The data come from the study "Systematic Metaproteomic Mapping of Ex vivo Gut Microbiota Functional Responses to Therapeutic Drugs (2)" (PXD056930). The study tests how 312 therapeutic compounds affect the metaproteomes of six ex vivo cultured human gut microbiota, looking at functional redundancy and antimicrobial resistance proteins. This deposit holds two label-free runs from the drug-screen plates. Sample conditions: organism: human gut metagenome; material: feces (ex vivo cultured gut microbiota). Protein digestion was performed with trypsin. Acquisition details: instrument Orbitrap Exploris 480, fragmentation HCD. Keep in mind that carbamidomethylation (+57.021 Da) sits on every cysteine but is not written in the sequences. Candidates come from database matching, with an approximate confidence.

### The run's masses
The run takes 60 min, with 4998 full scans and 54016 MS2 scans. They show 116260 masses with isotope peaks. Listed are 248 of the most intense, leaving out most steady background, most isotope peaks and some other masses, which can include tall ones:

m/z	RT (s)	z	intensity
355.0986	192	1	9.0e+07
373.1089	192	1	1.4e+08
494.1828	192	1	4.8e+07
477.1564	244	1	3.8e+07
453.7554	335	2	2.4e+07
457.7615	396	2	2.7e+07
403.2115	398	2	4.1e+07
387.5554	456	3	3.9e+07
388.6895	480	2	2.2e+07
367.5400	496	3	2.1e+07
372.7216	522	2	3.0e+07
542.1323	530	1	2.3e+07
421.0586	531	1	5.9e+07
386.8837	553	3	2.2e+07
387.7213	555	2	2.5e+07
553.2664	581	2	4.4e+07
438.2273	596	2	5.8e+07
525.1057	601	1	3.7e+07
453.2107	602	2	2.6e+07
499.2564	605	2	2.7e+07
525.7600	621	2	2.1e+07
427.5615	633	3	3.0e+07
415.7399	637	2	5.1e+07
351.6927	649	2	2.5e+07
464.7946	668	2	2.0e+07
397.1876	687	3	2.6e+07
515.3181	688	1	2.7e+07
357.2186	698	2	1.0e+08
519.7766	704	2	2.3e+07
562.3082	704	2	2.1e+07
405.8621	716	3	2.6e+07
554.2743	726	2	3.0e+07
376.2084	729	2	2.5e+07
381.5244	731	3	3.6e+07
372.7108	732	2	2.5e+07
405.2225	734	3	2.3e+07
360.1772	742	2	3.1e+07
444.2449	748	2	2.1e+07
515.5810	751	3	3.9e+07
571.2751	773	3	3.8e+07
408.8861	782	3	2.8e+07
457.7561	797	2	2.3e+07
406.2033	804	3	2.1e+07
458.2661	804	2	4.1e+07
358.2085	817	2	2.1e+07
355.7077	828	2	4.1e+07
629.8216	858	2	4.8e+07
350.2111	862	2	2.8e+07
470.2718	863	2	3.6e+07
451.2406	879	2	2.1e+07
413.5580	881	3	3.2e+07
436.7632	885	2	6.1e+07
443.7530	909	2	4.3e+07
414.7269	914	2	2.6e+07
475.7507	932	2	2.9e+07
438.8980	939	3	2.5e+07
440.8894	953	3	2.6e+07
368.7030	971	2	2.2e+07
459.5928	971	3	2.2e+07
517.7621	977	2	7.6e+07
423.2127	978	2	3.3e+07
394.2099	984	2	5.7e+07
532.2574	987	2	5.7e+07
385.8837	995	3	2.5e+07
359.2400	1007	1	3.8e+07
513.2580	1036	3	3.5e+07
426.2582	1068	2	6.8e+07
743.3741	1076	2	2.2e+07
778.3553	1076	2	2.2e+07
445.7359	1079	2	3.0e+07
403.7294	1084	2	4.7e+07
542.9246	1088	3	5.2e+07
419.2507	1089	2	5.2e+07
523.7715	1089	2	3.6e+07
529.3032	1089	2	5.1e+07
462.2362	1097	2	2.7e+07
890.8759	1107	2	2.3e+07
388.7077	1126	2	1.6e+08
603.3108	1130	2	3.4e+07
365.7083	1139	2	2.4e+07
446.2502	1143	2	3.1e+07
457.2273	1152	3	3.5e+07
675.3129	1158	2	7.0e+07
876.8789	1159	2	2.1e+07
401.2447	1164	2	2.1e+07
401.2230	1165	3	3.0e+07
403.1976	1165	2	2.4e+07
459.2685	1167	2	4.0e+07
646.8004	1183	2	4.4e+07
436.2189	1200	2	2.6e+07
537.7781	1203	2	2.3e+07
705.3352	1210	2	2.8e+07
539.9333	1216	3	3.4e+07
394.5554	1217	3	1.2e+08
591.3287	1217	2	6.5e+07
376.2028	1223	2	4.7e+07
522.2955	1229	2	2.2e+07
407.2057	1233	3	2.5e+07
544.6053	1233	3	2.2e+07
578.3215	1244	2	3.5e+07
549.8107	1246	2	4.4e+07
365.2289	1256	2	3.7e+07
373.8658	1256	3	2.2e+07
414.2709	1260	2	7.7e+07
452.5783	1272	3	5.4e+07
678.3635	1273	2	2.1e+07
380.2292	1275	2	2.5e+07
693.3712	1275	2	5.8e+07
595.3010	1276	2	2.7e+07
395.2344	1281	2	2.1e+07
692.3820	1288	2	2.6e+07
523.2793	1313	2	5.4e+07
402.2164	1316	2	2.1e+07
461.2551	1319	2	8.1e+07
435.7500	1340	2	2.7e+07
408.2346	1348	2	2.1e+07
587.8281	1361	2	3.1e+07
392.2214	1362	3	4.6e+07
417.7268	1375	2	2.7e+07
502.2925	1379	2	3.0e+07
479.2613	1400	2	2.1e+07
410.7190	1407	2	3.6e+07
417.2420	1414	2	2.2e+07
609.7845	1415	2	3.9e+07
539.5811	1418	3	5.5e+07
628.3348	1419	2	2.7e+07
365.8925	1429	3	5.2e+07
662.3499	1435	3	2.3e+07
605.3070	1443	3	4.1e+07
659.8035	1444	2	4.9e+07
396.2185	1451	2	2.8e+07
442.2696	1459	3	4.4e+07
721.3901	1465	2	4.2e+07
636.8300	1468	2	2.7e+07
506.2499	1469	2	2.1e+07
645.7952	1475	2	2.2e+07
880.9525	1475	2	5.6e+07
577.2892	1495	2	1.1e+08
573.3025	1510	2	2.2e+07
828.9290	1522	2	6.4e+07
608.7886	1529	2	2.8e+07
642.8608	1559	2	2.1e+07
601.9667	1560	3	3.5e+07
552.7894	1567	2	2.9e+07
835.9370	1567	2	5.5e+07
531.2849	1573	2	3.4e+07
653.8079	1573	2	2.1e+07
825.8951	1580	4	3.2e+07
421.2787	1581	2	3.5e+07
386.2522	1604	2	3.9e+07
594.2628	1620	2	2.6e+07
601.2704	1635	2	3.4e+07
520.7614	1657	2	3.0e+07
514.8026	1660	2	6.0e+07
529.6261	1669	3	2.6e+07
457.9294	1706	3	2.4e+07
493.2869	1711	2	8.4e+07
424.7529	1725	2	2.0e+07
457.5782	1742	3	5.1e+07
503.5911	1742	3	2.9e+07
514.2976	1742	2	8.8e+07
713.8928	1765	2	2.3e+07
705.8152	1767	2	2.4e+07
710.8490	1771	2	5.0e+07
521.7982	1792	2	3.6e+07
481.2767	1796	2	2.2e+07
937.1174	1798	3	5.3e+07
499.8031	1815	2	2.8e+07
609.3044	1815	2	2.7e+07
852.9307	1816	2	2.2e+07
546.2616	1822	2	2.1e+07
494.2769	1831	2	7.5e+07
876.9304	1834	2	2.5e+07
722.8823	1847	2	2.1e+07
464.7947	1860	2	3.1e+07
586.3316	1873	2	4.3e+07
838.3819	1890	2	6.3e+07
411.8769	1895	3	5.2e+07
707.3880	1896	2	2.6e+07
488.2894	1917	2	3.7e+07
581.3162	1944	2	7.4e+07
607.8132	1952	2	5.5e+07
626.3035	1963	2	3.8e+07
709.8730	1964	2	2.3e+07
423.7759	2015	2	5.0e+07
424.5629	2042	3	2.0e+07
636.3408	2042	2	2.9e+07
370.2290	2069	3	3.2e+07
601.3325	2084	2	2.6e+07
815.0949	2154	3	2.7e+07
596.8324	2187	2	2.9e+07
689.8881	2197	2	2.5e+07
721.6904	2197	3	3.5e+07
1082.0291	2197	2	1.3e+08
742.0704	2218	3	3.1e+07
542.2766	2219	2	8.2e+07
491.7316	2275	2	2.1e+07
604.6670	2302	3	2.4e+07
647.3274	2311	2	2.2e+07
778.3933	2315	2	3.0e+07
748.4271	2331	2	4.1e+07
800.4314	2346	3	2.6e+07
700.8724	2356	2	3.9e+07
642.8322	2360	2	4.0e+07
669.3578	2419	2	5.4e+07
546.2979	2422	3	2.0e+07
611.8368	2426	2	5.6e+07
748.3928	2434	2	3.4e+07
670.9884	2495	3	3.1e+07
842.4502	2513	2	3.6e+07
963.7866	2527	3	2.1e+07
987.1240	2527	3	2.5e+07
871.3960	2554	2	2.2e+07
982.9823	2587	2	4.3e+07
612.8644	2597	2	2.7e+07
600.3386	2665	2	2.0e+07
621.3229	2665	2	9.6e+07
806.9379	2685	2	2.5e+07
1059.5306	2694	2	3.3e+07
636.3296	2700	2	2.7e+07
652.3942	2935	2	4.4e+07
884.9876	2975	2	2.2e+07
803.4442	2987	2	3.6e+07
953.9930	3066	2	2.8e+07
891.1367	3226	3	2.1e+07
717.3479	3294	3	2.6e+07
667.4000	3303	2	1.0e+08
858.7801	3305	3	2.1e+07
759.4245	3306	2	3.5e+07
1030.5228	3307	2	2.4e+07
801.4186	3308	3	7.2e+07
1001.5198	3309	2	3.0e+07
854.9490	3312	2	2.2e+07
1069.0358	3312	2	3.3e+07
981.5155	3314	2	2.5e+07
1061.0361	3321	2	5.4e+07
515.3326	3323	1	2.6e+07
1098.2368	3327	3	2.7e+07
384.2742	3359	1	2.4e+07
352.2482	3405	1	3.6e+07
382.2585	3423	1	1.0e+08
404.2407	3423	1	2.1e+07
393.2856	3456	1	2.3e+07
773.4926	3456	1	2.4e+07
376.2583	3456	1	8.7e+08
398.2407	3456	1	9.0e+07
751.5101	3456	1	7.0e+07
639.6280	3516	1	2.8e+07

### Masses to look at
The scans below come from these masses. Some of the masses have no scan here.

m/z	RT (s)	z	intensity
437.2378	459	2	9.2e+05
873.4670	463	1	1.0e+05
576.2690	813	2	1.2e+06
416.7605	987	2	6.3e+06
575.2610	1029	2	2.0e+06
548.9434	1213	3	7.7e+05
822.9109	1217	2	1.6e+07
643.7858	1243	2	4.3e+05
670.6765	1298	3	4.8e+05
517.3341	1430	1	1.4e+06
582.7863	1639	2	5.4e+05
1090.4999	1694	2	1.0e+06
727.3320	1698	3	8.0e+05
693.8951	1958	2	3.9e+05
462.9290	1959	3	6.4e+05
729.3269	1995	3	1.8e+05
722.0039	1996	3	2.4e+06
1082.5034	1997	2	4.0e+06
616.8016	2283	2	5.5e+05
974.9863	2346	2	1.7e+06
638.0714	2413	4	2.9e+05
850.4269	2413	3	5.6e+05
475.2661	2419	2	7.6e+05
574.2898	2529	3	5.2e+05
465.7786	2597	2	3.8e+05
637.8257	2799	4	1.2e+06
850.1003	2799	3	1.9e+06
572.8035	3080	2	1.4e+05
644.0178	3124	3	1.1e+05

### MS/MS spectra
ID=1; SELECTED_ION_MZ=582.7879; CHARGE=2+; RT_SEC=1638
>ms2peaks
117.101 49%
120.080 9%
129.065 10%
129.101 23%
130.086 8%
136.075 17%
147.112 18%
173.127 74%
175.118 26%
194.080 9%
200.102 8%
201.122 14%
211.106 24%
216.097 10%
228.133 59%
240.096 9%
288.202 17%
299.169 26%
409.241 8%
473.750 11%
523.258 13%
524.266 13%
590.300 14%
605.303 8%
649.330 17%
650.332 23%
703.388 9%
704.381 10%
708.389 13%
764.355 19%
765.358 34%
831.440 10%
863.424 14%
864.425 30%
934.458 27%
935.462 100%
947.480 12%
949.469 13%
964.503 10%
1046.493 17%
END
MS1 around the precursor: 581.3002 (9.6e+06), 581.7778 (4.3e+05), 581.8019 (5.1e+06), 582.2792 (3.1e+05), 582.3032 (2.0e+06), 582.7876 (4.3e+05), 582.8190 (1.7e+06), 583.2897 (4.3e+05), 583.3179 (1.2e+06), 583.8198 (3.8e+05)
Assigned peaks: 175.118 -> y1, 216.097 -> b2, 523.258 -> y10-H2O++, 605.303 -> y5, 949.469 -> y9, 1046.493 -> y10-NH3
Top hit: TNSGTVADLMR 0.90
Likely interfering peptide: VQAVDMTELR, charge 2, m/z 581.30; its peaks: 228.133 -> b2, 288.202 -> y2, 299.169 -> b3, 649.330 -> y5, 764.355 -> y6, 863.424 -> y7, 934.458 -> y8

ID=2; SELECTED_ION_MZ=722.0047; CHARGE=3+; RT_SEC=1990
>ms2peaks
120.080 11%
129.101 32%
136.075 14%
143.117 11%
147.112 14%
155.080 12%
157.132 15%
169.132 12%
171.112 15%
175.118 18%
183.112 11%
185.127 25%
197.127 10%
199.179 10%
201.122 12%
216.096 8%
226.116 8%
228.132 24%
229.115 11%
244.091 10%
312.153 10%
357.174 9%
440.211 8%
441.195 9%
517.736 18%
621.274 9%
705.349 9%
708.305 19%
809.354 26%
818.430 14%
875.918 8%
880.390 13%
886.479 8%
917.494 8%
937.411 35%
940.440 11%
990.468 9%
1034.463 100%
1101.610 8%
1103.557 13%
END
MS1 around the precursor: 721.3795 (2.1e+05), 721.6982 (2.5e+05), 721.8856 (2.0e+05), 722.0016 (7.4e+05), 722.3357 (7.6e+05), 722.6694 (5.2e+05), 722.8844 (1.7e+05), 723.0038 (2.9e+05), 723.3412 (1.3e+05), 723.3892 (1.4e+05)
Assigned peaks: 155.080 -> internal PG, 175.118 -> y1, 201.122 -> internal LD-CO, 216.096 -> internal TN, 226.116 -> internal QP, 228.132 -> b2, 229.115 -> internal LD, 244.091 -> internal NE, 357.174 -> b3, 440.211 -> b4-H2O, 441.195 -> b4-NH3, 517.736 -> y9++, 621.274 -> y4, 708.305 -> y5, 809.354 -> y6, 880.390 -> y7, 937.411 -> y8, 1034.463 -> y9
Top hit: LNETLDTTNQPGATSEMWR 0.99

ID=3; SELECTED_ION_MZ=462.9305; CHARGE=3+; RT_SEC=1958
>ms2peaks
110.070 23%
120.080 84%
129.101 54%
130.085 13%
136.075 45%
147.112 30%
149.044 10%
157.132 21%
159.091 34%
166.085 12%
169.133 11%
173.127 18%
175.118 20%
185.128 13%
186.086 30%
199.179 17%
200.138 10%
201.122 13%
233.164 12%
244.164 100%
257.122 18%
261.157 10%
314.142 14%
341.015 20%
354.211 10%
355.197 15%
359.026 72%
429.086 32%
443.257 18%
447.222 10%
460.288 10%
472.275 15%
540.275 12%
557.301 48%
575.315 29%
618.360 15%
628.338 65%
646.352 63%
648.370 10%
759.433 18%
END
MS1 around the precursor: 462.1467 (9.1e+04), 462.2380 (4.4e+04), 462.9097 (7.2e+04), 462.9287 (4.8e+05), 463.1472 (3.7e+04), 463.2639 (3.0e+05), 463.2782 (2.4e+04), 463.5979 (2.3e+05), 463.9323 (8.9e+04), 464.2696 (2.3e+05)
Assigned peaks: 120.080 -> Imm-F, 129.101 -> y1-H2O, 130.085 -> y1-NH3, 147.112 -> y1, 157.132 -> internal AL-CO, 185.128 -> internal AL, 186.086 -> internal AN, 200.138 -> b2, 233.164 -> internal FL-CO, 244.164 -> y2, 257.122 -> internal ANA, 261.157 -> internal FL, 314.142 -> internal NAQ, 354.211 -> y3-H2O, 355.197 -> y3-NH3, 443.257 -> y4, 447.222 -> internal AFLD, 460.288 -> b4, 540.275 -> y5-NH3, 557.301 -> y5, 575.315 -> b5, 618.360 -> a6, 628.338 -> y6, 646.352 -> b6, 759.433 -> b7
Top hit: KAFLDALANAQPK 0.99

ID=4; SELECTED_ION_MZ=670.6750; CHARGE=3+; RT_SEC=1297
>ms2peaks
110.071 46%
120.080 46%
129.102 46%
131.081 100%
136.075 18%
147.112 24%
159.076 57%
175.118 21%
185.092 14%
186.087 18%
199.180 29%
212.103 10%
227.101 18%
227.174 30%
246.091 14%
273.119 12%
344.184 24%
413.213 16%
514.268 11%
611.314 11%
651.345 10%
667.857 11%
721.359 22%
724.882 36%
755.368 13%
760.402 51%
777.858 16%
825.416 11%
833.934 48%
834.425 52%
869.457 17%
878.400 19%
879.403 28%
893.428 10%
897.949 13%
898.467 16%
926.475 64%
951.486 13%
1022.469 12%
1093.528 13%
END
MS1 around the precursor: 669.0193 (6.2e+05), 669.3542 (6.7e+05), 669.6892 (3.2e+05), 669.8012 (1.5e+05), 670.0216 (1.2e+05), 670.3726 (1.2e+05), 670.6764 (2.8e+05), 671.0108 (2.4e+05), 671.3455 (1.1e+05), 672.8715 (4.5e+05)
Assigned peaks: 110.071 -> Imm-H, 120.080 -> Imm-F, 129.102 -> y1-H2O, 131.081 -> a2, 147.112 -> y1, 159.076 -> b2, 186.087 -> internal AN, 273.119 -> b4, 413.213 -> y3, 611.314 -> y5, 667.857 -> y12++, 724.882 -> y13++, 755.368 -> y7, 760.402 -> y14++, 825.416 -> y15-NH3++, 833.934 -> y15++, 869.457 -> y16++, 926.475 -> y18++, 951.486 -> y9
Top hit: SAGGAFANINRPVSGPTHEK 0.99

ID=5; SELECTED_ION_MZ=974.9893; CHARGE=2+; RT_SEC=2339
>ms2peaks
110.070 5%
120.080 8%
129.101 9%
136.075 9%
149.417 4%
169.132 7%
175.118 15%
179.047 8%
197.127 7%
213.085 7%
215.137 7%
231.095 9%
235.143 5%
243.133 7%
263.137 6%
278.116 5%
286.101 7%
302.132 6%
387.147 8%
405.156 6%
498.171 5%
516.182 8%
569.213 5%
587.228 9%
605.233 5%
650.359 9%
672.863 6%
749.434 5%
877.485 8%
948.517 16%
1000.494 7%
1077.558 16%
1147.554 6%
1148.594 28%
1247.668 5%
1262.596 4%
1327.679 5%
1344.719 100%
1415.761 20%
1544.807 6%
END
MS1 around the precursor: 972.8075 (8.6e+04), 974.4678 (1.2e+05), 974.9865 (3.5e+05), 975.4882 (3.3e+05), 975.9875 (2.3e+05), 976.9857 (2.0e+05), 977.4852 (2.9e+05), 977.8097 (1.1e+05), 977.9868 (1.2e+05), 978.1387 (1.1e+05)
Assigned peaks: 120.080 -> Imm-F, 169.132 -> internal PV-CO, 175.118 -> y1, 197.127 -> internal PV, 213.085 -> internal ET-H2O, 231.095 -> internal ET, 286.101 -> b3-H2O, 302.132 -> internal TEA, 387.147 -> b4-H2O, 405.156 -> b4, 516.182 -> b5-H2O, 587.228 -> b6-H2O, 605.233 -> b6, 650.359 -> y5, 672.863 -> y12++, 749.434 -> y6, 877.485 -> y7, 948.517 -> y8, 1077.558 -> y9, 1148.594 -> y10, 1247.668 -> y11, 1327.679 -> y12-NH3, 1344.719 -> y12, 1415.761 -> y13, 1544.807 -> y14
Top hit: SSETEAPVAEAQVTNFIR 0.99

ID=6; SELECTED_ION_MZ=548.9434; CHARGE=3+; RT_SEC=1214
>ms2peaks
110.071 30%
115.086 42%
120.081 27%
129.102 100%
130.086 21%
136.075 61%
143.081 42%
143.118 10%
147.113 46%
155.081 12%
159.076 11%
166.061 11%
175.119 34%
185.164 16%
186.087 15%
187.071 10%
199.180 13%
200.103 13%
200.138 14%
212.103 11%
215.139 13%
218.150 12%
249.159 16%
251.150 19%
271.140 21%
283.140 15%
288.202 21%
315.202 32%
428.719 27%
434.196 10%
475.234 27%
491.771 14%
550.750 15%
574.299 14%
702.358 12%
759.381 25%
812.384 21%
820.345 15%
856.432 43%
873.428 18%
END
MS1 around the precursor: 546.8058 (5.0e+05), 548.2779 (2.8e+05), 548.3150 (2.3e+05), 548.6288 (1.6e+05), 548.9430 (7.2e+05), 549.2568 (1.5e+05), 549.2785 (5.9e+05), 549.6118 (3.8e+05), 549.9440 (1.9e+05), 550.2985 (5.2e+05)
Assigned peaks: 115.086 -> a2, 129.102 -> y1-H2O, 130.086 -> y1-NH3, 136.075 -> Imm-Y, 143.081 -> b2, 147.113 -> y1, 155.081 -> internal PG, 186.087 -> internal AN, 200.103 -> internal AQ, 200.138 -> y2-H2O, 212.103 -> internal NP, 218.150 -> y2, 271.140 -> b3, 283.140 -> internal ANP, 315.202 -> y3, 428.719 -> y8++, 475.234 -> y4, 574.299 -> y5, 702.358 -> y6, 759.381 -> y7, 856.432 -> y8
Top hit: AAQYVAANPGQVCPAK 0.99

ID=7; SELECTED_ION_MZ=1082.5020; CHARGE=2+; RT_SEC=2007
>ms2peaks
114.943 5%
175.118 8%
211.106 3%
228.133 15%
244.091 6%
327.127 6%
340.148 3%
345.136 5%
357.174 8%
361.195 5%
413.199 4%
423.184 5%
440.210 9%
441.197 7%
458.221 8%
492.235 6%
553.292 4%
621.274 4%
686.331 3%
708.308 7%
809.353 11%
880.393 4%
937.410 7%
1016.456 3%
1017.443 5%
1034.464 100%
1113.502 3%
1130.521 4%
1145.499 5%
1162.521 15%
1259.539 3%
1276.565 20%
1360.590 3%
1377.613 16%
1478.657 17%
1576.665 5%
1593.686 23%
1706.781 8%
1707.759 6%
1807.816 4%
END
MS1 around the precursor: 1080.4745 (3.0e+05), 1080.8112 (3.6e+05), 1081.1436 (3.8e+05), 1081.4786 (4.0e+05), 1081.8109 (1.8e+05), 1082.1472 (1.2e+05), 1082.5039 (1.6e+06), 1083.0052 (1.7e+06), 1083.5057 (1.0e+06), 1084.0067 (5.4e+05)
Same neutral mass as scan 2, in a different charge state and at about the same time. The peaks in common include that scan's b3, y1, y4, y5, y6, y7, y8 and y9.
Assigned peaks: 175.118 -> y1, 211.106 -> b2-NH3, 228.133 -> b2, 244.091 -> internal NE, 327.127 -> internal NET-H2O, 340.148 -> b3-NH3, 345.136 -> internal NET, 357.174 -> b3, 361.195 -> y2, 440.210 -> b4-H2O, 441.197 -> b4-NH3, 458.221 -> b4, 492.235 -> y3, 553.292 -> b5-H2O, 621.274 -> y4, 686.331 -> b6, 708.308 -> y5, 809.353 -> y6, 880.393 -> y7, 937.410 -> y8, 1016.456 -> y9-H2O, 1017.443 -> y9-NH3, 1034.464 -> y9, 1113.502 -> b10-NH3, 1130.521 -> b10, 1145.499 -> y10-NH3, 1162.521 -> y10, 1259.539 -> y11-NH3, 1276.565 -> y11, 1360.590 -> y12-NH3, 1377.613 -> y12, 1478.657 -> y13, 1576.665 -> y14-NH3, 1593.686 -> y14, 1706.781 -> y15, 1807.816 -> y16
Top hit: LNETLDTTNQPGATSEMWR 0.99

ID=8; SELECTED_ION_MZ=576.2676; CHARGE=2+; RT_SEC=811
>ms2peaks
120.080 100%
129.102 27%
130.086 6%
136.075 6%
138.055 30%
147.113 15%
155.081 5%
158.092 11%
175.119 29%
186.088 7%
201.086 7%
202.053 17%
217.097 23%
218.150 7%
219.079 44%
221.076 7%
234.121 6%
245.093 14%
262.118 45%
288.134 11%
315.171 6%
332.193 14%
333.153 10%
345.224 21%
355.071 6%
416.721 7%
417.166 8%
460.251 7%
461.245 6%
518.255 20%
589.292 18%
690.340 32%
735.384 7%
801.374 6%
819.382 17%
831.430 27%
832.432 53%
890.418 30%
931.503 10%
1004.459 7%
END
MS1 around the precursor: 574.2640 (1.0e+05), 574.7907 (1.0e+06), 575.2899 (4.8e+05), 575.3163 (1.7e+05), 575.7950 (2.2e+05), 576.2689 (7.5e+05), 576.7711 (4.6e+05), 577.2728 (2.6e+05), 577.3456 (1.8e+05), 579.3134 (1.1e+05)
Assigned peaks: 120.080 -> Imm-F, 129.102 -> y1-H2O, 130.086 -> y1-NH3, 147.113 -> y1, 158.092 -> internal NA-CO, 186.088 -> internal NA, 201.086 -> internal AE, 218.150 -> y2, 234.121 -> a2, 245.093 -> b2-NH3, 262.118 -> b2, 332.193 -> y3, 333.153 -> b3, 518.255 -> y5, 589.292 -> y6, 690.340 -> y7, 801.374 -> y8-H2O, 819.382 -> y8, 890.418 -> y9, 1004.459 -> y10
Top hit: FNAETAGENAK 0.99

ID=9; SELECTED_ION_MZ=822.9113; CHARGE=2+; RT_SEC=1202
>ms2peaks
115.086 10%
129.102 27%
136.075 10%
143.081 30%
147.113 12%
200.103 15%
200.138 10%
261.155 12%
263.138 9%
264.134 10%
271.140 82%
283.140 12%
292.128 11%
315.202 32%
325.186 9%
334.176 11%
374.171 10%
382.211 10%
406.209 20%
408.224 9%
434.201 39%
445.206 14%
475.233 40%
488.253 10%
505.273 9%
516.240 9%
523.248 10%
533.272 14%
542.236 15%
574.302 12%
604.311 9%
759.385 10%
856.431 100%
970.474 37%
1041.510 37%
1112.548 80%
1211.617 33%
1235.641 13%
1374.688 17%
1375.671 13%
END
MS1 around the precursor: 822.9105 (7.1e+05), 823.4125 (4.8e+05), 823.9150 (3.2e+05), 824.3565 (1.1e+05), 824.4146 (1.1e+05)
The same neutral mass as scan 6, at another charge and at about the same time. The peaks in common include that scan's b2, b3, y1, y3, y4, y5, y7 and y8.
Assigned peaks: 115.086 -> a2, 129.102 -> y1-H2O, 136.075 -> Imm-Y, 143.081 -> b2, 147.113 -> y1, 200.103 -> internal AQ, 200.138 -> y2-H2O, 263.138 -> internal YV, 264.134 -> internal QY-CO, 271.140 -> b3, 283.140 -> internal ANP, 292.128 -> internal QY, 315.202 -> y3, 334.176 -> internal YVA, 382.211 -> internal PGQV, 406.209 -> a4, 434.201 -> b4, 475.233 -> y4, 505.273 -> a5, 516.240 -> b5-NH3, 533.272 -> b5, 542.236 -> internal PGQVC, 574.302 -> y5, 604.311 -> b6, 759.385 -> y7, 856.431 -> y8, 970.474 -> y9, 1041.510 -> y10, 1112.548 -> y11, 1211.617 -> y12, 1374.688 -> y13
Top hit: AAQYVAANPGQVCPAK 0.99

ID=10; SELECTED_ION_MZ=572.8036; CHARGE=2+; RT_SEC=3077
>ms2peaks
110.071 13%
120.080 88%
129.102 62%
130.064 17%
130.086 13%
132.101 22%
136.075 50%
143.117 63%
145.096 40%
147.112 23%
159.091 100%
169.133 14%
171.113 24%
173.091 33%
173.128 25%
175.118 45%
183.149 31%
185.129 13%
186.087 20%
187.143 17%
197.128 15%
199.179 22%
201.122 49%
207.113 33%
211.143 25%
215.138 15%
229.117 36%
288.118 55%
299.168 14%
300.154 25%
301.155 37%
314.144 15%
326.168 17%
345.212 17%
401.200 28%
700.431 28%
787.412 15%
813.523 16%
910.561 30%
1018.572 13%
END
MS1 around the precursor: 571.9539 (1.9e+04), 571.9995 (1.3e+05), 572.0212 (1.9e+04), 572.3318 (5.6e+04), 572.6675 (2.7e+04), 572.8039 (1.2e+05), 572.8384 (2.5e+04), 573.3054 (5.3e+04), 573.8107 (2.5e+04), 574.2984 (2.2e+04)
Assigned peaks: none made
Top hit: no peptide assigned

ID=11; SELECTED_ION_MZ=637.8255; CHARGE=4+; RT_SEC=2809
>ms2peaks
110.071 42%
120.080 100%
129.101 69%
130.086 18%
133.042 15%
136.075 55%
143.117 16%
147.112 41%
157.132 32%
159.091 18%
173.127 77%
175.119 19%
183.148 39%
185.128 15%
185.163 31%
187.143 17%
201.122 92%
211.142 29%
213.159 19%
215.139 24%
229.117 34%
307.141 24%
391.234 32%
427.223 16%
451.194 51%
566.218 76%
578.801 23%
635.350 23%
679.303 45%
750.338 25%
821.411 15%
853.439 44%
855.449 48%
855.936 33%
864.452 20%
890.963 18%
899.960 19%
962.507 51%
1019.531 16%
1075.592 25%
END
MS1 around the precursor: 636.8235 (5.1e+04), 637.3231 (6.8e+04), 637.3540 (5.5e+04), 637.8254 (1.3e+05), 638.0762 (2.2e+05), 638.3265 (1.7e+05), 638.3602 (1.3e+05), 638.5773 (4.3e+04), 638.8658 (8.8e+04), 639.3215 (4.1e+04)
Assigned peaks: 110.071 -> Imm-H, 129.101 -> y1-H2O, 130.086 -> y1-NH3, 133.042 -> Imm-C(cam), 147.112 -> y1, 157.132 -> internal LA-CO, 185.128 -> internal LA, 201.122 -> a2, 229.117 -> b2, 307.141 -> y2, 451.194 -> y4, 566.218 -> y5, 578.801 -> b11++, 635.350 -> b12++, 679.303 -> y6, 750.338 -> y7, 855.449 -> b17-H2O++, 855.936 -> b17-NH3++, 864.452 -> b17++, 890.963 -> b18-H2O++, 899.960 -> b18++
Top hit: LDGLAEHGIIHLINSGSAALDGSCK 0.90

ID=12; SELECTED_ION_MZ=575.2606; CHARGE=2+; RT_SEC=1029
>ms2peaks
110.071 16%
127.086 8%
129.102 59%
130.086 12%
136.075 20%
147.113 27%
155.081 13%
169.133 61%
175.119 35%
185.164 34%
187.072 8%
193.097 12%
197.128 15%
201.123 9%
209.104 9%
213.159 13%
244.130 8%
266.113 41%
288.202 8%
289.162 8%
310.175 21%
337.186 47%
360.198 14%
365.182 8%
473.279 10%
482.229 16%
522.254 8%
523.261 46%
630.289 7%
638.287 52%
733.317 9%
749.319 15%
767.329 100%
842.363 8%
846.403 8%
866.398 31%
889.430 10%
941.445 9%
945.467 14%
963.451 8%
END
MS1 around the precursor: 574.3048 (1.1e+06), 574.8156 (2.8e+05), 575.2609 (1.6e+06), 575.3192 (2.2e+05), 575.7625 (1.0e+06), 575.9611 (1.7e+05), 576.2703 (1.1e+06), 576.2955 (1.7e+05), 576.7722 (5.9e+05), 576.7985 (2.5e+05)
Assigned peaks: 127.086 -> internal GP-CO, 136.075 -> Imm-Y, 155.081 -> internal GP, 169.133 -> internal PV-CO, 175.119 -> y1, 187.072 -> b2, 197.128 -> internal PV, 266.113 -> b3-H2O, 289.162 -> y2, 360.198 -> y3, 365.182 -> b4-H2O, 482.229 -> y8++, 523.261 -> y4, 638.287 -> y5, 749.319 -> y6-H2O, 767.329 -> y6, 866.398 -> y7, 963.451 -> y8
Top hit: EGPVEDYANR 0.99

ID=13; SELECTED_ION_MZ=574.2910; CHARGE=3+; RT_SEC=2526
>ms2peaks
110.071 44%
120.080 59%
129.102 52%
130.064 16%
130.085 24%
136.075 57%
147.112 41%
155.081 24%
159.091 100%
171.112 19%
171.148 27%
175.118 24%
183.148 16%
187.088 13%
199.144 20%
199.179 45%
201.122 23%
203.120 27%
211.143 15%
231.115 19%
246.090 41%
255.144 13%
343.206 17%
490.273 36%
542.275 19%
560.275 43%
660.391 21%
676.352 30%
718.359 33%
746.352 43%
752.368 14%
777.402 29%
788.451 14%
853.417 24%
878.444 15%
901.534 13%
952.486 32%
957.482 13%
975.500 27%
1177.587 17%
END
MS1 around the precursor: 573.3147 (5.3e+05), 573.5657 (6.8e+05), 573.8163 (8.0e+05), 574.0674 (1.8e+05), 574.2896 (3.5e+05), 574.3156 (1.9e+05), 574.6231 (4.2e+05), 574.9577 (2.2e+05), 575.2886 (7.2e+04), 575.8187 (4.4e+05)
Assigned peaks: 120.080 -> Imm-F, 159.091 -> Imm-W, 175.118 -> y1, 255.144 -> y2-NH3, 343.206 -> y3, 490.273 -> y4, 560.275 -> b5, 676.352 -> y5, 718.359 -> a6, 746.352 -> b6, 777.402 -> y6, 878.444 -> y7, 957.482 -> y8-H2O, 975.500 -> y8
Top hit: RTNSTWPTTWFAPR 0.99

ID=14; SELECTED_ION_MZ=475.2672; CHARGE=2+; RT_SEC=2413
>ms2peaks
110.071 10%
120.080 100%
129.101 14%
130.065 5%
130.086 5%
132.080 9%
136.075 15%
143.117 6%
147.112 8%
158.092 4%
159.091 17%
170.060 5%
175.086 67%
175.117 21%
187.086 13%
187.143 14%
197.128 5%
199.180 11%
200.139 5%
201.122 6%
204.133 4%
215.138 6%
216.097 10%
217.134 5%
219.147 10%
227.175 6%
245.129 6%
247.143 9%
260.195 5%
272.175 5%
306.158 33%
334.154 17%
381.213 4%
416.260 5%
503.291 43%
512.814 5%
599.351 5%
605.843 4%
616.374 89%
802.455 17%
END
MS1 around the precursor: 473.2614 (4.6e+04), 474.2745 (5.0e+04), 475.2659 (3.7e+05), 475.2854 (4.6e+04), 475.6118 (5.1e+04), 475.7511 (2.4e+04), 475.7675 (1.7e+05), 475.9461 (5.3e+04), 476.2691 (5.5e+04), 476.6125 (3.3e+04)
Assigned peaks: 120.080 -> Imm-F, 158.092 -> y1-NH3, 159.091 -> Imm-W, 175.117 -> y1, 201.122 -> internal IS, 216.097 -> internal SQ, 306.158 -> a2, 334.154 -> b2, 416.260 -> y3, 503.291 -> y4, 599.351 -> y5-NH3, 616.374 -> y5, 802.455 -> y6
Top hit: FWISQLR 0.99

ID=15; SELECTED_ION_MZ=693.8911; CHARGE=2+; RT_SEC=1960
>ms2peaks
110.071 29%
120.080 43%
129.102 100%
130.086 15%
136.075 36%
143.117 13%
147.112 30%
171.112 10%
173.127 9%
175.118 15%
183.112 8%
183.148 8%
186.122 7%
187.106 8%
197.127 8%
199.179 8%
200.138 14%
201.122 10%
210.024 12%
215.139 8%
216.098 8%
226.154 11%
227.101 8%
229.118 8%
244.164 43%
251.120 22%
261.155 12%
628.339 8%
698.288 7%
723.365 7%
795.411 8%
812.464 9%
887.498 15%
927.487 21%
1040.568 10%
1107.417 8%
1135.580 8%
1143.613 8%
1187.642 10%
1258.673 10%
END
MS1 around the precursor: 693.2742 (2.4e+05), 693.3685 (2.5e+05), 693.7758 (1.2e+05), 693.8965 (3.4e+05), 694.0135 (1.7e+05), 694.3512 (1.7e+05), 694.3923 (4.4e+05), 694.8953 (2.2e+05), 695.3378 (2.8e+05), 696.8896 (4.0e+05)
The same neutral mass as scan 3, at another charge and at about the same time. Recurring here: that scan's b2, y1, y2 and y6.
Assigned peaks: 120.080 -> Imm-F, 129.102 -> y1-H2O, 130.086 -> y1-NH3, 147.112 -> y1, 183.112 -> b2-NH3, 200.138 -> b2, 226.154 -> y2-H2O, 244.164 -> y2, 628.339 -> y6, 812.464 -> y8, 927.487 -> y9, 1040.568 -> y10, 1143.613 -> b11, 1187.642 -> y11, 1258.673 -> y12
Top hit: KAFLDALANAQPK 0.99

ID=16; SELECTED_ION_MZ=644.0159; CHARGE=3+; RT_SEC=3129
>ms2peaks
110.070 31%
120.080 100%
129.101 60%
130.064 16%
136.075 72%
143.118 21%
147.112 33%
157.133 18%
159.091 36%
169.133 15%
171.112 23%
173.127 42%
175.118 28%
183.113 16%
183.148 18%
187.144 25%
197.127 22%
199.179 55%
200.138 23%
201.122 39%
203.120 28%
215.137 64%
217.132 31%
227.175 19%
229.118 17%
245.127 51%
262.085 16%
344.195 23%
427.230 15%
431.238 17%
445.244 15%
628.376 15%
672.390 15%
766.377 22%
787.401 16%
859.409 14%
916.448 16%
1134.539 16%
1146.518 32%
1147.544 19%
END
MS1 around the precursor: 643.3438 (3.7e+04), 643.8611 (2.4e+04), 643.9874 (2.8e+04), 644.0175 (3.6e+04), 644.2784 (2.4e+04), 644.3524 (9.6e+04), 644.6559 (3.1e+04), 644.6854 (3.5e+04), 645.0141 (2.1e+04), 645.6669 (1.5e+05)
Assigned peaks: none made
Top hit: unidentified

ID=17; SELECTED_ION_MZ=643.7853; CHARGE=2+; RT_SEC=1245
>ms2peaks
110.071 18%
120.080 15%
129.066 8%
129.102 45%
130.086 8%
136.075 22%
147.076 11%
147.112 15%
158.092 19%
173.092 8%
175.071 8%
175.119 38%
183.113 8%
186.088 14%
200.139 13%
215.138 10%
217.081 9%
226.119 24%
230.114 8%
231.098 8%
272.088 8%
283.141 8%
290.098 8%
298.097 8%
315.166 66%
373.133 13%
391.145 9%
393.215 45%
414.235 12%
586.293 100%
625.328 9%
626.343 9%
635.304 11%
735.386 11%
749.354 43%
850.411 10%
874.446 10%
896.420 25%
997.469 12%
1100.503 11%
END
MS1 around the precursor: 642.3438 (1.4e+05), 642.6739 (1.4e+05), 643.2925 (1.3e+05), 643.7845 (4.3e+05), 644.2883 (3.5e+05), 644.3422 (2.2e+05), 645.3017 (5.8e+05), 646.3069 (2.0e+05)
Assigned peaks: 120.080 -> Imm-F, 136.075 -> Imm-Y, 147.076 -> a2, 158.092 -> y1-NH3, 175.071 -> b2, 175.119 -> y1, 186.088 -> internal GQ, 217.081 -> internal DT, 272.088 -> b3-H2O, 283.141 -> internal PGQ, 290.098 -> b3, 373.133 -> b4-H2O, 391.145 -> b4, 586.293 -> y5, 749.354 -> y6, 896.420 -> y7, 997.469 -> y8
Top hit: SSDTFYPGQER 0.99

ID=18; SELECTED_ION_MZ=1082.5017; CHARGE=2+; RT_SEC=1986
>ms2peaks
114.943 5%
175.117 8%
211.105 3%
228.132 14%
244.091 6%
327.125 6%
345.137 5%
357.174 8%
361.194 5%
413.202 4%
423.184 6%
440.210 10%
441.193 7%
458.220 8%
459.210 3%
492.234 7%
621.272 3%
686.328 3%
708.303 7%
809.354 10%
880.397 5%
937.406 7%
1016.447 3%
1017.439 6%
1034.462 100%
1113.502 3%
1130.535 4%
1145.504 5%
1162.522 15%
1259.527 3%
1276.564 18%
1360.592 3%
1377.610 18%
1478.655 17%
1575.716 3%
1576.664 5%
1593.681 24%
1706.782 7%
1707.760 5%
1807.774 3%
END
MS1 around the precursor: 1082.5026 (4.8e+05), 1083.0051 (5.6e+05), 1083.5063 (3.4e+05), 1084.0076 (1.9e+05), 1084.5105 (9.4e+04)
The same precursor as scan 7 and at about the same time. Recurring here: scan 7's y7, y8, y9, y10, y11, y12, y13 and y14.
Assigned peaks: 175.117 -> y1, 211.105 -> b2-NH3, 228.132 -> b2, 244.091 -> internal NE, 327.125 -> internal NET-H2O, 345.137 -> internal NET, 357.174 -> b3, 361.194 -> y2, 440.210 -> b4-H2O, 441.193 -> b4-NH3, 458.220 -> b4, 492.234 -> y3, 621.272 -> y4, 686.328 -> b6, 708.303 -> y5, 809.354 -> y6, 880.397 -> y7, 937.406 -> y8, 1016.447 -> y9-H2O, 1017.439 -> y9-NH3, 1034.462 -> y9, 1113.502 -> b10-NH3, 1145.504 -> y10-NH3, 1162.522 -> y10, 1259.527 -> y11-NH3, 1276.564 -> y11, 1360.592 -> y12-NH3, 1377.610 -> y12, 1478.655 -> y13, 1576.664 -> y14-NH3, 1593.681 -> y14
Top hit: LNETLDTTNQPGATSEMWR 0.99

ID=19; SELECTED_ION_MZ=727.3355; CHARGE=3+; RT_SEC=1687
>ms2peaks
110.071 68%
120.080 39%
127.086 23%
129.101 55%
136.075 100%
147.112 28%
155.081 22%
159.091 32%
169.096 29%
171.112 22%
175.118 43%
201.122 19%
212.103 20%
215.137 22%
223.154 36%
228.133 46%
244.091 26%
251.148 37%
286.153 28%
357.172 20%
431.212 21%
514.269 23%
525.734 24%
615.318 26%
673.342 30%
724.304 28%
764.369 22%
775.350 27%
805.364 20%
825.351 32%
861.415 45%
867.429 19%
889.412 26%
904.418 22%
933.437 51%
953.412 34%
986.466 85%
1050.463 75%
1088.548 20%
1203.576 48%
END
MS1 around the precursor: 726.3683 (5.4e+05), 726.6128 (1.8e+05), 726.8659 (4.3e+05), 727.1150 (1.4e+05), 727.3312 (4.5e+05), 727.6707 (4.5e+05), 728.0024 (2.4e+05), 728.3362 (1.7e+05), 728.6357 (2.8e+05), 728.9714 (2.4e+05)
Relative to scan 2, the neutral mass is about 15.99 Da heavier. Recurring here: that scan's b2, b3 and y1. Moved by the same mass, divided by the ion's charge: scan 2's y5 to 724.304, y6 to 825.351, y8 to 953.412, y9 to 1050.463, y9++ to 525.734.
Assigned peaks: 159.091 -> Imm-W, 175.118 -> y1, 228.133 -> b2, 357.172 -> b3, 431.212 -> internal TLDT, 525.734 -> y9++, 724.304 -> y5, 825.351 -> y6, 889.412 -> y8-CH4SO, 953.412 -> y8, 986.466 -> y9-CH4SO, 1050.463 -> y9
Top hit: LNETLDTTNQPGATSEM(+15.99)WR 0.90

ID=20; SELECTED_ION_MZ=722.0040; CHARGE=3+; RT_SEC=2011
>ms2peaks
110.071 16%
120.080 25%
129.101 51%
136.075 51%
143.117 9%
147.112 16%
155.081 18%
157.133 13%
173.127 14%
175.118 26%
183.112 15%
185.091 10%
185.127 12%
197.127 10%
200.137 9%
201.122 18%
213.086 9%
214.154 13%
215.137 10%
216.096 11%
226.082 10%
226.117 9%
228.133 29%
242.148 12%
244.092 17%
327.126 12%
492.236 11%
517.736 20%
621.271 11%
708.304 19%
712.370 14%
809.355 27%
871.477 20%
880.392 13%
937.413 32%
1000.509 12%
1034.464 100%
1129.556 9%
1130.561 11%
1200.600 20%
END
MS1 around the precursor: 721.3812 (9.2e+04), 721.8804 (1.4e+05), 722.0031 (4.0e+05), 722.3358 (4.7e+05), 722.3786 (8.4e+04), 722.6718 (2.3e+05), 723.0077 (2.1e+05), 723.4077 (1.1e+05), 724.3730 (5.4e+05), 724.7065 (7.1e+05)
The same neutral mass as scan 7, in a different charge state and at about the same time. The peaks in common include scan 7's y1, y3, y4, y5, y6, y7, y8 and y9.
Assigned peaks: 175.118 -> y1, 200.137 -> a2, 226.117 -> internal PGA, 228.133 -> b2, 492.236 -> y3, 517.736 -> y9++, 621.271 -> y4, 708.304 -> y5, 809.355 -> y6, 880.392 -> y7, 937.413 -> y8, 1034.464 -> y9
Top hit: LNETLDTTNQPGATSEMWR 0.99

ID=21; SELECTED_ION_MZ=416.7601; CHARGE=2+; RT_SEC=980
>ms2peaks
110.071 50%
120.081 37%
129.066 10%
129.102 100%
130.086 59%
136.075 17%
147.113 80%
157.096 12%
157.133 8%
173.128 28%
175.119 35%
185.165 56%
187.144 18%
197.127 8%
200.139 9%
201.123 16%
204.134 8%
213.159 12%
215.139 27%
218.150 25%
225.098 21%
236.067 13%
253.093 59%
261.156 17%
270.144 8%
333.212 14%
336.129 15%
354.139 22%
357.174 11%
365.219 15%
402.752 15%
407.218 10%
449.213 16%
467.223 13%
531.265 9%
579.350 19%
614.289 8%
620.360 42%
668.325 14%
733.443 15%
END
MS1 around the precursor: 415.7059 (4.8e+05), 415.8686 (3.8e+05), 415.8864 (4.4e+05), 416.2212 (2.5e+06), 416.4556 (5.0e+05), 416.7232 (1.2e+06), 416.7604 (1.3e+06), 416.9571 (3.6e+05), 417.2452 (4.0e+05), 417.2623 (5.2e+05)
Assigned peaks: 129.102 -> y1-H2O, 130.086 -> y1-NH3, 147.113 -> y1, 185.165 -> a2, 213.159 -> b2, 333.212 -> y3, 620.360 -> y6, 733.443 -> y7
Top hit: VLSTVSVK 0.75
Likely interfering peptide: DHTLFAK, charge 2, m/z 416.22; its peaks: 218.150 -> y2, 253.093 -> b2, 354.139 -> b3, 365.219 -> y3, 467.223 -> b4, 579.350 -> y5, 614.289 -> b5

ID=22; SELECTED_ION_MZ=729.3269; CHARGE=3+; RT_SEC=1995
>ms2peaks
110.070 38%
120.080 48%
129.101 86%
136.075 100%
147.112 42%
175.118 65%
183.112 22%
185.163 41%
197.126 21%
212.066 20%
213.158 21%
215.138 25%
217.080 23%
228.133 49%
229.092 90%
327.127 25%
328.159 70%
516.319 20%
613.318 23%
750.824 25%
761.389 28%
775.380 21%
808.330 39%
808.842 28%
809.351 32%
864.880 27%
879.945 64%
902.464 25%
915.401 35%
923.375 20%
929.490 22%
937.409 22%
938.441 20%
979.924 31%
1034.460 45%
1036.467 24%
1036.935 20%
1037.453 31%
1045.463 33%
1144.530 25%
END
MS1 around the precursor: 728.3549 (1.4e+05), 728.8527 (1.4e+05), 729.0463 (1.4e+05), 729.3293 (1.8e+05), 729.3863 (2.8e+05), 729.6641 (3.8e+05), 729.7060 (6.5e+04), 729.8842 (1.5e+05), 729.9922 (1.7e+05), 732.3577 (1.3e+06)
Relative to scan 2, the neutral mass is about 21.97 Da heavier. Shared peaks include scan 2's b2, y1, y8 and y9.
Assigned peaks: 175.118 -> y1, 228.133 -> b2, 808.330 -> y14++, 809.351 -> b7, 864.880 -> y15++, 915.401 -> y16++, 937.409 -> y8, 979.924 -> y17++, 1034.460 -> y9, 1036.935 -> y18++, 1144.530 -> y10-H2O
Top hit: LNETLDTTNQPGATSEMWR plus a sodium ion in place of a proton (+21.982 Da), site not determined 0.90

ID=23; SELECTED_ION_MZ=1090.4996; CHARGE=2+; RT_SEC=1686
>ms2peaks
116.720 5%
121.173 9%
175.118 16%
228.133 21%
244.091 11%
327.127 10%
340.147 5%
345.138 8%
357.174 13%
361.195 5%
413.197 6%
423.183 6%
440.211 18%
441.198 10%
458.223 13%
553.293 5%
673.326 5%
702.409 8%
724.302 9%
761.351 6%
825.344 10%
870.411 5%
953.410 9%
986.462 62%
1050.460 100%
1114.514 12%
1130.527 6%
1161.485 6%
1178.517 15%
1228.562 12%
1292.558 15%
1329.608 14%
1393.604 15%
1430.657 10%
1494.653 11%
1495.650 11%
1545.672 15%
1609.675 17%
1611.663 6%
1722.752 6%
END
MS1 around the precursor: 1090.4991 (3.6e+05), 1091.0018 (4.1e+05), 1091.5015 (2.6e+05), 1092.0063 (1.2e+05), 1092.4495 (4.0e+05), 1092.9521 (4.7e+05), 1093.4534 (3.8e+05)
Same neutral mass as scan 19, at another charge and at about the same time. Shared peaks include that scan's b2, b3, y1, y5, y6, y8 and y9.
Assigned peaks: 175.118 -> y1, 228.133 -> b2, 244.091 -> internal NE, 327.127 -> internal NET-H2O, 340.147 -> b3-NH3, 345.138 -> internal NET, 357.174 -> b3, 361.195 -> y2, 440.211 -> b4-H2O, 441.198 -> b4-NH3, 458.223 -> b4, 553.293 -> b5-H2O, 724.302 -> y5, 761.351 -> y6-CH4SO, 825.344 -> y6, 870.411 -> b8-H2O, 953.410 -> y8, 986.462 -> y9-CH4SO, 1050.460 -> y9, 1114.514 -> y10-CH4SO, 1130.527 -> b10, 1161.485 -> y10-NH3, 1178.517 -> y10, 1228.562 -> y11-CH4SO, 1292.558 -> y11, 1329.608 -> y12-CH4SO, 1393.604 -> y12, 1430.657 -> y13-CH4SO, 1494.653 -> y13, 1495.650 -> y13 M+1, 1545.672 -> y14-CH4SO, 1609.675 -> y14, 1722.752 -> y15
Top hit: LNETLDTTNQPGATSEM(+15.99)WR 0.99

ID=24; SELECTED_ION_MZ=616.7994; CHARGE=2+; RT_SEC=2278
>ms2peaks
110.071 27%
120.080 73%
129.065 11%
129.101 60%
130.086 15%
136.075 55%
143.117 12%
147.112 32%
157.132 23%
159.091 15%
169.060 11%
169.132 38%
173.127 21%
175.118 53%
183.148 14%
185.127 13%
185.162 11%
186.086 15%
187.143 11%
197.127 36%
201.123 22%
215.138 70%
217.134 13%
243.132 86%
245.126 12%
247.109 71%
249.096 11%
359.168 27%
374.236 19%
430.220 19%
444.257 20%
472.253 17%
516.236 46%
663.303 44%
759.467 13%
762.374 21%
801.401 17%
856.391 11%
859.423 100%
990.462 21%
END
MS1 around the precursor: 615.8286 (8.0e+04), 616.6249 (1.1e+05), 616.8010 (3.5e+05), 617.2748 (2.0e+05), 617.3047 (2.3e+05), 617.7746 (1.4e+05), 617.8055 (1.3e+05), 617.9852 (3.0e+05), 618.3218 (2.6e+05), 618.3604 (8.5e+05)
Assigned peaks: 120.080 -> Imm-F, 169.132 -> internal PV-CO, 175.118 -> y1, 197.127 -> internal PV, 215.138 -> a2, 243.132 -> b2, 245.126 -> internal FP, 430.220 -> y7++, 516.236 -> y4, 663.303 -> y5, 762.374 -> y6, 859.423 -> y7, 990.462 -> y8
Top hit: LEMPVFPEDR 0.99

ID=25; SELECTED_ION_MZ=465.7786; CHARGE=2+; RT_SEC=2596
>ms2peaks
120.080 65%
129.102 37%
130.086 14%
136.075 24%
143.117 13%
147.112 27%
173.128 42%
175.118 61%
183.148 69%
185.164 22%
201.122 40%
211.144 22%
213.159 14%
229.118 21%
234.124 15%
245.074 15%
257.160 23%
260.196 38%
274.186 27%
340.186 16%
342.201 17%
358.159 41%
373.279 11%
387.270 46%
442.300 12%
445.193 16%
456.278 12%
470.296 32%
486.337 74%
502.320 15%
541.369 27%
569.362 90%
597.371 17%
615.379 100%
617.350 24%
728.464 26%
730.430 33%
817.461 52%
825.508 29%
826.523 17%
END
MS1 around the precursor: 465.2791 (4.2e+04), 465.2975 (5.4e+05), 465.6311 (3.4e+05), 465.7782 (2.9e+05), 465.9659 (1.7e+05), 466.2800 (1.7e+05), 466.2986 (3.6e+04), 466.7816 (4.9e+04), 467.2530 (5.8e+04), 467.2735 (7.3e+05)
Assigned peaks: 129.102 -> y1-H2O, 130.086 -> y1-NH3, 147.112 -> y1, 173.128 -> a2, 201.122 -> b2, 260.196 -> y2, 358.159 -> internal IDE, 373.279 -> y3, 445.193 -> internal SIDE, 502.320 -> y4, 617.350 -> y5, 730.430 -> y6, 817.461 -> y7
Top hit: LSIDELLK 0.98

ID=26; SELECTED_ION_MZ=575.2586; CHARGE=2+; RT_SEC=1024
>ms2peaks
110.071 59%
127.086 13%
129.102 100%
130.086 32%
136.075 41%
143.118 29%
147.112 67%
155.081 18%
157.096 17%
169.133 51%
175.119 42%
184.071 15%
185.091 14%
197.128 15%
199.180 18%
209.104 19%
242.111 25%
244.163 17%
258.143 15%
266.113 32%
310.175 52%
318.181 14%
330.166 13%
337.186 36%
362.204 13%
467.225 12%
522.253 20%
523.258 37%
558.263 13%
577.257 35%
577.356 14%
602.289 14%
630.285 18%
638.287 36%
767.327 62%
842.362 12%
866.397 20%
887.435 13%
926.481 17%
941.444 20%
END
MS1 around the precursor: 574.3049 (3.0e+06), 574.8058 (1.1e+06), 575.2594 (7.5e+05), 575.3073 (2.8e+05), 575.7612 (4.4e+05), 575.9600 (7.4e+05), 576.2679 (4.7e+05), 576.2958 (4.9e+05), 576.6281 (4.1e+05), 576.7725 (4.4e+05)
Same precursor as scan 12 and at about the same time. Shared peaks include scan 12's y1, y4, y5, y6 and y7.
Assigned peaks: 136.075 -> Imm-Y, 175.119 -> y1, 266.113 -> b3-H2O, 523.258 -> y4, 638.287 -> y5, 767.327 -> y6, 866.397 -> y7
Top hit: EGPVEDYANR 0.90

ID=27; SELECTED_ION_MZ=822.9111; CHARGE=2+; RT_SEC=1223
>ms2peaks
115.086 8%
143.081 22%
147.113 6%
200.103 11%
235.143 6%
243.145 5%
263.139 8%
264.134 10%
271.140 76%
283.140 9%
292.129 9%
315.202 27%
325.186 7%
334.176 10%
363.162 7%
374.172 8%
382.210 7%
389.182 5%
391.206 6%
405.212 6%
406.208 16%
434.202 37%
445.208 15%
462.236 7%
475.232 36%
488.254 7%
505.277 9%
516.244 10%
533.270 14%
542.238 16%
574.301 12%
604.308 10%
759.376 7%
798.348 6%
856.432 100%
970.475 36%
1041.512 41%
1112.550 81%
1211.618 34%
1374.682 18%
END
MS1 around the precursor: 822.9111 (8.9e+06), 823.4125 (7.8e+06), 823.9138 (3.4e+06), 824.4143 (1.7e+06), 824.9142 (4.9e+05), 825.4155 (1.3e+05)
Same precursor as scan 9 and at about the same time. Recurring here: scan 9's y5, y7, y8, y9, y10, y11, y12 and y13.
Assigned peaks: 115.086 -> a2, 143.081 -> b2, 147.113 -> y1, 200.103 -> internal AQ, 235.143 -> internal YV-CO, 243.145 -> a3, 263.139 -> internal YV, 264.134 -> internal QY-CO, 271.140 -> b3, 283.140 -> internal ANP, 292.129 -> internal QY, 315.202 -> y3, 334.176 -> internal YVA, 382.210 -> internal PGQV, 405.212 -> internal YVAA, 406.208 -> a4, 434.202 -> b4, 462.236 -> internal AQYV, 475.232 -> y4, 505.277 -> a5, 516.244 -> b5-NH3, 533.270 -> b5, 542.238 -> internal PGQVC, 574.301 -> y5, 604.308 -> b6, 759.376 -> y7, 856.432 -> y8, 970.475 -> y9, 1041.512 -> y10, 1112.550 -> y11, 1211.618 -> y12, 1374.682 -> y13
Top hit: AAQYVAANPGQVCPAK 0.99

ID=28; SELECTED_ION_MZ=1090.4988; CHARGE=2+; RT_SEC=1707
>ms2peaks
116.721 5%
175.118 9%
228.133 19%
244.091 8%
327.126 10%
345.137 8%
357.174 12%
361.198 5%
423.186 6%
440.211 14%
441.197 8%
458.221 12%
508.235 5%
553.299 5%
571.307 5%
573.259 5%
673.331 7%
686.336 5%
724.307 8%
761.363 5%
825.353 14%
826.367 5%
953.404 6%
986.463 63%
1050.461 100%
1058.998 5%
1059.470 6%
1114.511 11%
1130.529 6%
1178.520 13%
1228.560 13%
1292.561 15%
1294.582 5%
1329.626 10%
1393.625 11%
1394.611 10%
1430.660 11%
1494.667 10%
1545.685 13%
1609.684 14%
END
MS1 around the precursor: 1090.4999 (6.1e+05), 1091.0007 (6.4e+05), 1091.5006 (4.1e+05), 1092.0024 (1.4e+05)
Same precursor as scan 23 and at about the same time. Shared peaks include scan 23's y6, y8, y9, y10, y11, y12, y13 and y14.
Assigned peaks: 175.118 -> y1, 228.133 -> b2, 244.091 -> internal NE, 327.126 -> internal NET-H2O, 345.137 -> internal NET, 357.174 -> b3, 361.198 -> y2, 440.211 -> b4-H2O, 441.197 -> b4-NH3, 458.221 -> b4, 508.235 -> y3, 553.299 -> b5-H2O, 571.307 -> b5, 686.336 -> b6, 724.307 -> y5, 825.353 -> y6, 953.404 -> y8, 986.463 -> y9-CH4SO, 1050.461 -> y9, 1130.529 -> b10, 1178.520 -> y10, 1228.560 -> y11-CH4SO, 1292.561 -> y11, 1393.625 -> y12, 1430.660 -> y13-CH4SO, 1494.667 -> y13, 1545.685 -> y14-CH4SO, 1609.684 -> y14
Top hit: LNETLDTTNQPGATSEM(+15.99)WR 0.99

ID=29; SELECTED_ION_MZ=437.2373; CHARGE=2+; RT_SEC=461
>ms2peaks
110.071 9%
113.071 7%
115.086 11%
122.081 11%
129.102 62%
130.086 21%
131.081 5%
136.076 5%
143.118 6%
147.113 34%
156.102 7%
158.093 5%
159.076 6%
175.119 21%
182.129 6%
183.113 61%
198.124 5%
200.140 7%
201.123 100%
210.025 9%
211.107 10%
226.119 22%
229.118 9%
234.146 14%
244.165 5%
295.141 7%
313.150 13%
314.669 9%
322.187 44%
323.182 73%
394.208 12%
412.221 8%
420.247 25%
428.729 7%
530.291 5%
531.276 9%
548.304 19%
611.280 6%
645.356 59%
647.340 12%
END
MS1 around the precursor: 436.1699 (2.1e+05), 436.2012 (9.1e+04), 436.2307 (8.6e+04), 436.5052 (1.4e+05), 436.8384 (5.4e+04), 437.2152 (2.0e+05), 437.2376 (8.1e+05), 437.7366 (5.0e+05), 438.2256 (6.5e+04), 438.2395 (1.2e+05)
Assigned peaks: 129.102 -> y1-H2O, 130.086 -> y1-NH3, 147.113 -> y1, 198.124 -> internal PQ-CO, 201.123 -> a2, 211.107 -> b2-H2O, 226.119 -> internal PQ, 229.118 -> b2, 234.146 -> y2, 295.141 -> internal PQS-H2O, 313.150 -> internal PQS, 314.669 -> y6-NH3++, 323.182 -> y6++, 412.221 -> internal VPQS, 420.247 -> y4, 530.291 -> y5-H2O, 531.276 -> y5-NH3, 548.304 -> y5, 645.356 -> y6
Top hit: EVPQSVSK 0.99

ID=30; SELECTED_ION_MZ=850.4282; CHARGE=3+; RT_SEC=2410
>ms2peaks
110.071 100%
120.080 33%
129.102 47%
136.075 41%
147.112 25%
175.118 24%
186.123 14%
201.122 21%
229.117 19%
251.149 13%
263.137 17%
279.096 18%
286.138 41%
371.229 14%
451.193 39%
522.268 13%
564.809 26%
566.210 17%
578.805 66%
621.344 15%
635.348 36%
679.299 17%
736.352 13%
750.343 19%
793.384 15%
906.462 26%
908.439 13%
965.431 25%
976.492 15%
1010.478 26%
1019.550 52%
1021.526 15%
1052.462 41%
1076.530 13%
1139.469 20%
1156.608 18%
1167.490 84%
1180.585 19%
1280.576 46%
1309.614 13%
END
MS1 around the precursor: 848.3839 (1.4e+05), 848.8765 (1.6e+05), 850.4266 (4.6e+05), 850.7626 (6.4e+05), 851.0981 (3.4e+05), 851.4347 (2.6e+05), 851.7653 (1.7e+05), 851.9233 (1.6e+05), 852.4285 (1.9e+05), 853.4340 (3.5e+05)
Against scan 11, this peptide measures about 0.99 Da heavier. The peaks in common include scan 11's b2, b11++, b12++, y1, y4, y6 and y7.
Assigned peaks: 110.071 -> Imm-H, 129.102 -> y1-H2O, 147.112 -> y1, 201.122 -> a2, 229.117 -> b2, 251.149 -> internal IH, 286.138 -> b3, 451.193 -> y4, 578.805 -> b11++, 635.348 -> b12++, 679.299 -> y6, 736.352 -> b7, 750.343 -> y7, 793.384 -> b8, 906.462 -> b9, 965.431 -> y10, 1019.550 -> b10, 1052.462 -> y11, 1156.608 -> b11, 1167.490 -> y12, 1280.576 -> y13
Top hit: LDGLAEHGIIHLIN(+0.98)SGSAALDGSCK 0.99

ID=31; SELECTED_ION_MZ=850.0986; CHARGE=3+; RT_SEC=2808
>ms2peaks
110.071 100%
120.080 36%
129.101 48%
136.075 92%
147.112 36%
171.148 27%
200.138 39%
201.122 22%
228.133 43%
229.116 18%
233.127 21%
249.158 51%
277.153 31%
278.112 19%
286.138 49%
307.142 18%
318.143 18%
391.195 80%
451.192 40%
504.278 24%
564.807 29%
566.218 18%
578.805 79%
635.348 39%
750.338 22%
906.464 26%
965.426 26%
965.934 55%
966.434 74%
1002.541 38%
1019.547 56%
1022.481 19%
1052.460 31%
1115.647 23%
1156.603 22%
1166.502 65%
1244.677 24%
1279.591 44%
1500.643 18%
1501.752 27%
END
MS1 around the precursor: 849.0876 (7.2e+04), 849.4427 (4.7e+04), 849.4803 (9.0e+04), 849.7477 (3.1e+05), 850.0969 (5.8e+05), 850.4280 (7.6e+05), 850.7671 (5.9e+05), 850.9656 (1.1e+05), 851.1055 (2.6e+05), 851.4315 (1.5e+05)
Same neutral mass as scan 11, in a different charge state and at about the same time. Recurring here: that scan's b2, b11++, b12++, y1, y2, y4, y5 and y7.
Assigned peaks: 110.071 -> Imm-H, 129.101 -> y1-H2O, 147.112 -> y1, 200.138 -> internal IN-CO, 201.122 -> a2, 228.133 -> internal IN, 229.116 -> b2, 286.138 -> b3, 307.142 -> y2, 451.192 -> y4, 566.218 -> y5, 578.805 -> b11++, 635.348 -> b12++, 750.338 -> y7, 906.464 -> b9, 965.426 -> y10, 1019.547 -> b10, 1052.460 -> y11, 1156.603 -> b11, 1166.502 -> y12, 1279.591 -> y13
Top hit: LDGLAEHGIIHLINSGSAALDGSCK 0.99

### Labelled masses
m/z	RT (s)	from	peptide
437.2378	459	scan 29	EVPQSVSK
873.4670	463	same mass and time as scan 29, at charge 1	EVPQSVSK
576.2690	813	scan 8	FNAETAGENAK
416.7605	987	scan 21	VLSTVSVK (uncertain)
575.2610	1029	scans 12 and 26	EGPVEDYANR
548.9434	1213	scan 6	AAQYVAANPGQVCPAK
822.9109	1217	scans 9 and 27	AAQYVAANPGQVCPAK
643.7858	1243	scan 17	SSDTFYPGQER
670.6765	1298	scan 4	SAGGAFANINRPVSGPTHEK
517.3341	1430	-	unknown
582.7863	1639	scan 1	TNSGTVADLMR
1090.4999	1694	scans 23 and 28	LNETLDTTNQPGATSEM(+15.99)WR
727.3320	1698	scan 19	LNETLDTTNQPGATSEM(+15.99)WR
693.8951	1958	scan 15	KAFLDALANAQPK
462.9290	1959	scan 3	KAFLDALANAQPK
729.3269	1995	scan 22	LNETLDTTNQPGATSEMWR + a sodium ion in place of a proton (+21.982 Da) (site open)
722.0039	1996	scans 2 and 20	LNETLDTTNQPGATSEMWR
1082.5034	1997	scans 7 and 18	LNETLDTTNQPGATSEMWR
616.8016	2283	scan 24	LEMPVFPEDR
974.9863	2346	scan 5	SSETEAPVAEAQVTNFIR
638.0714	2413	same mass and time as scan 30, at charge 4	LDGLAEHGIIHLIN(+0.98)SGSAALDGSCK
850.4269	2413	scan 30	LDGLAEHGIIHLIN(+0.98)SGSAALDGSCK
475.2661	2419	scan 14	FWISQLR
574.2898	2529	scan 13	RTNSTWPTTWFAPR
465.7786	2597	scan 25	LSIDELLK
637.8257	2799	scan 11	LDGLAEHGIIHLINSGSAALDGSCK
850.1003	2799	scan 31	LDGLAEHGIIHLINSGSAALDGSCK
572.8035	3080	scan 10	unknown
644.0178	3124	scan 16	unknown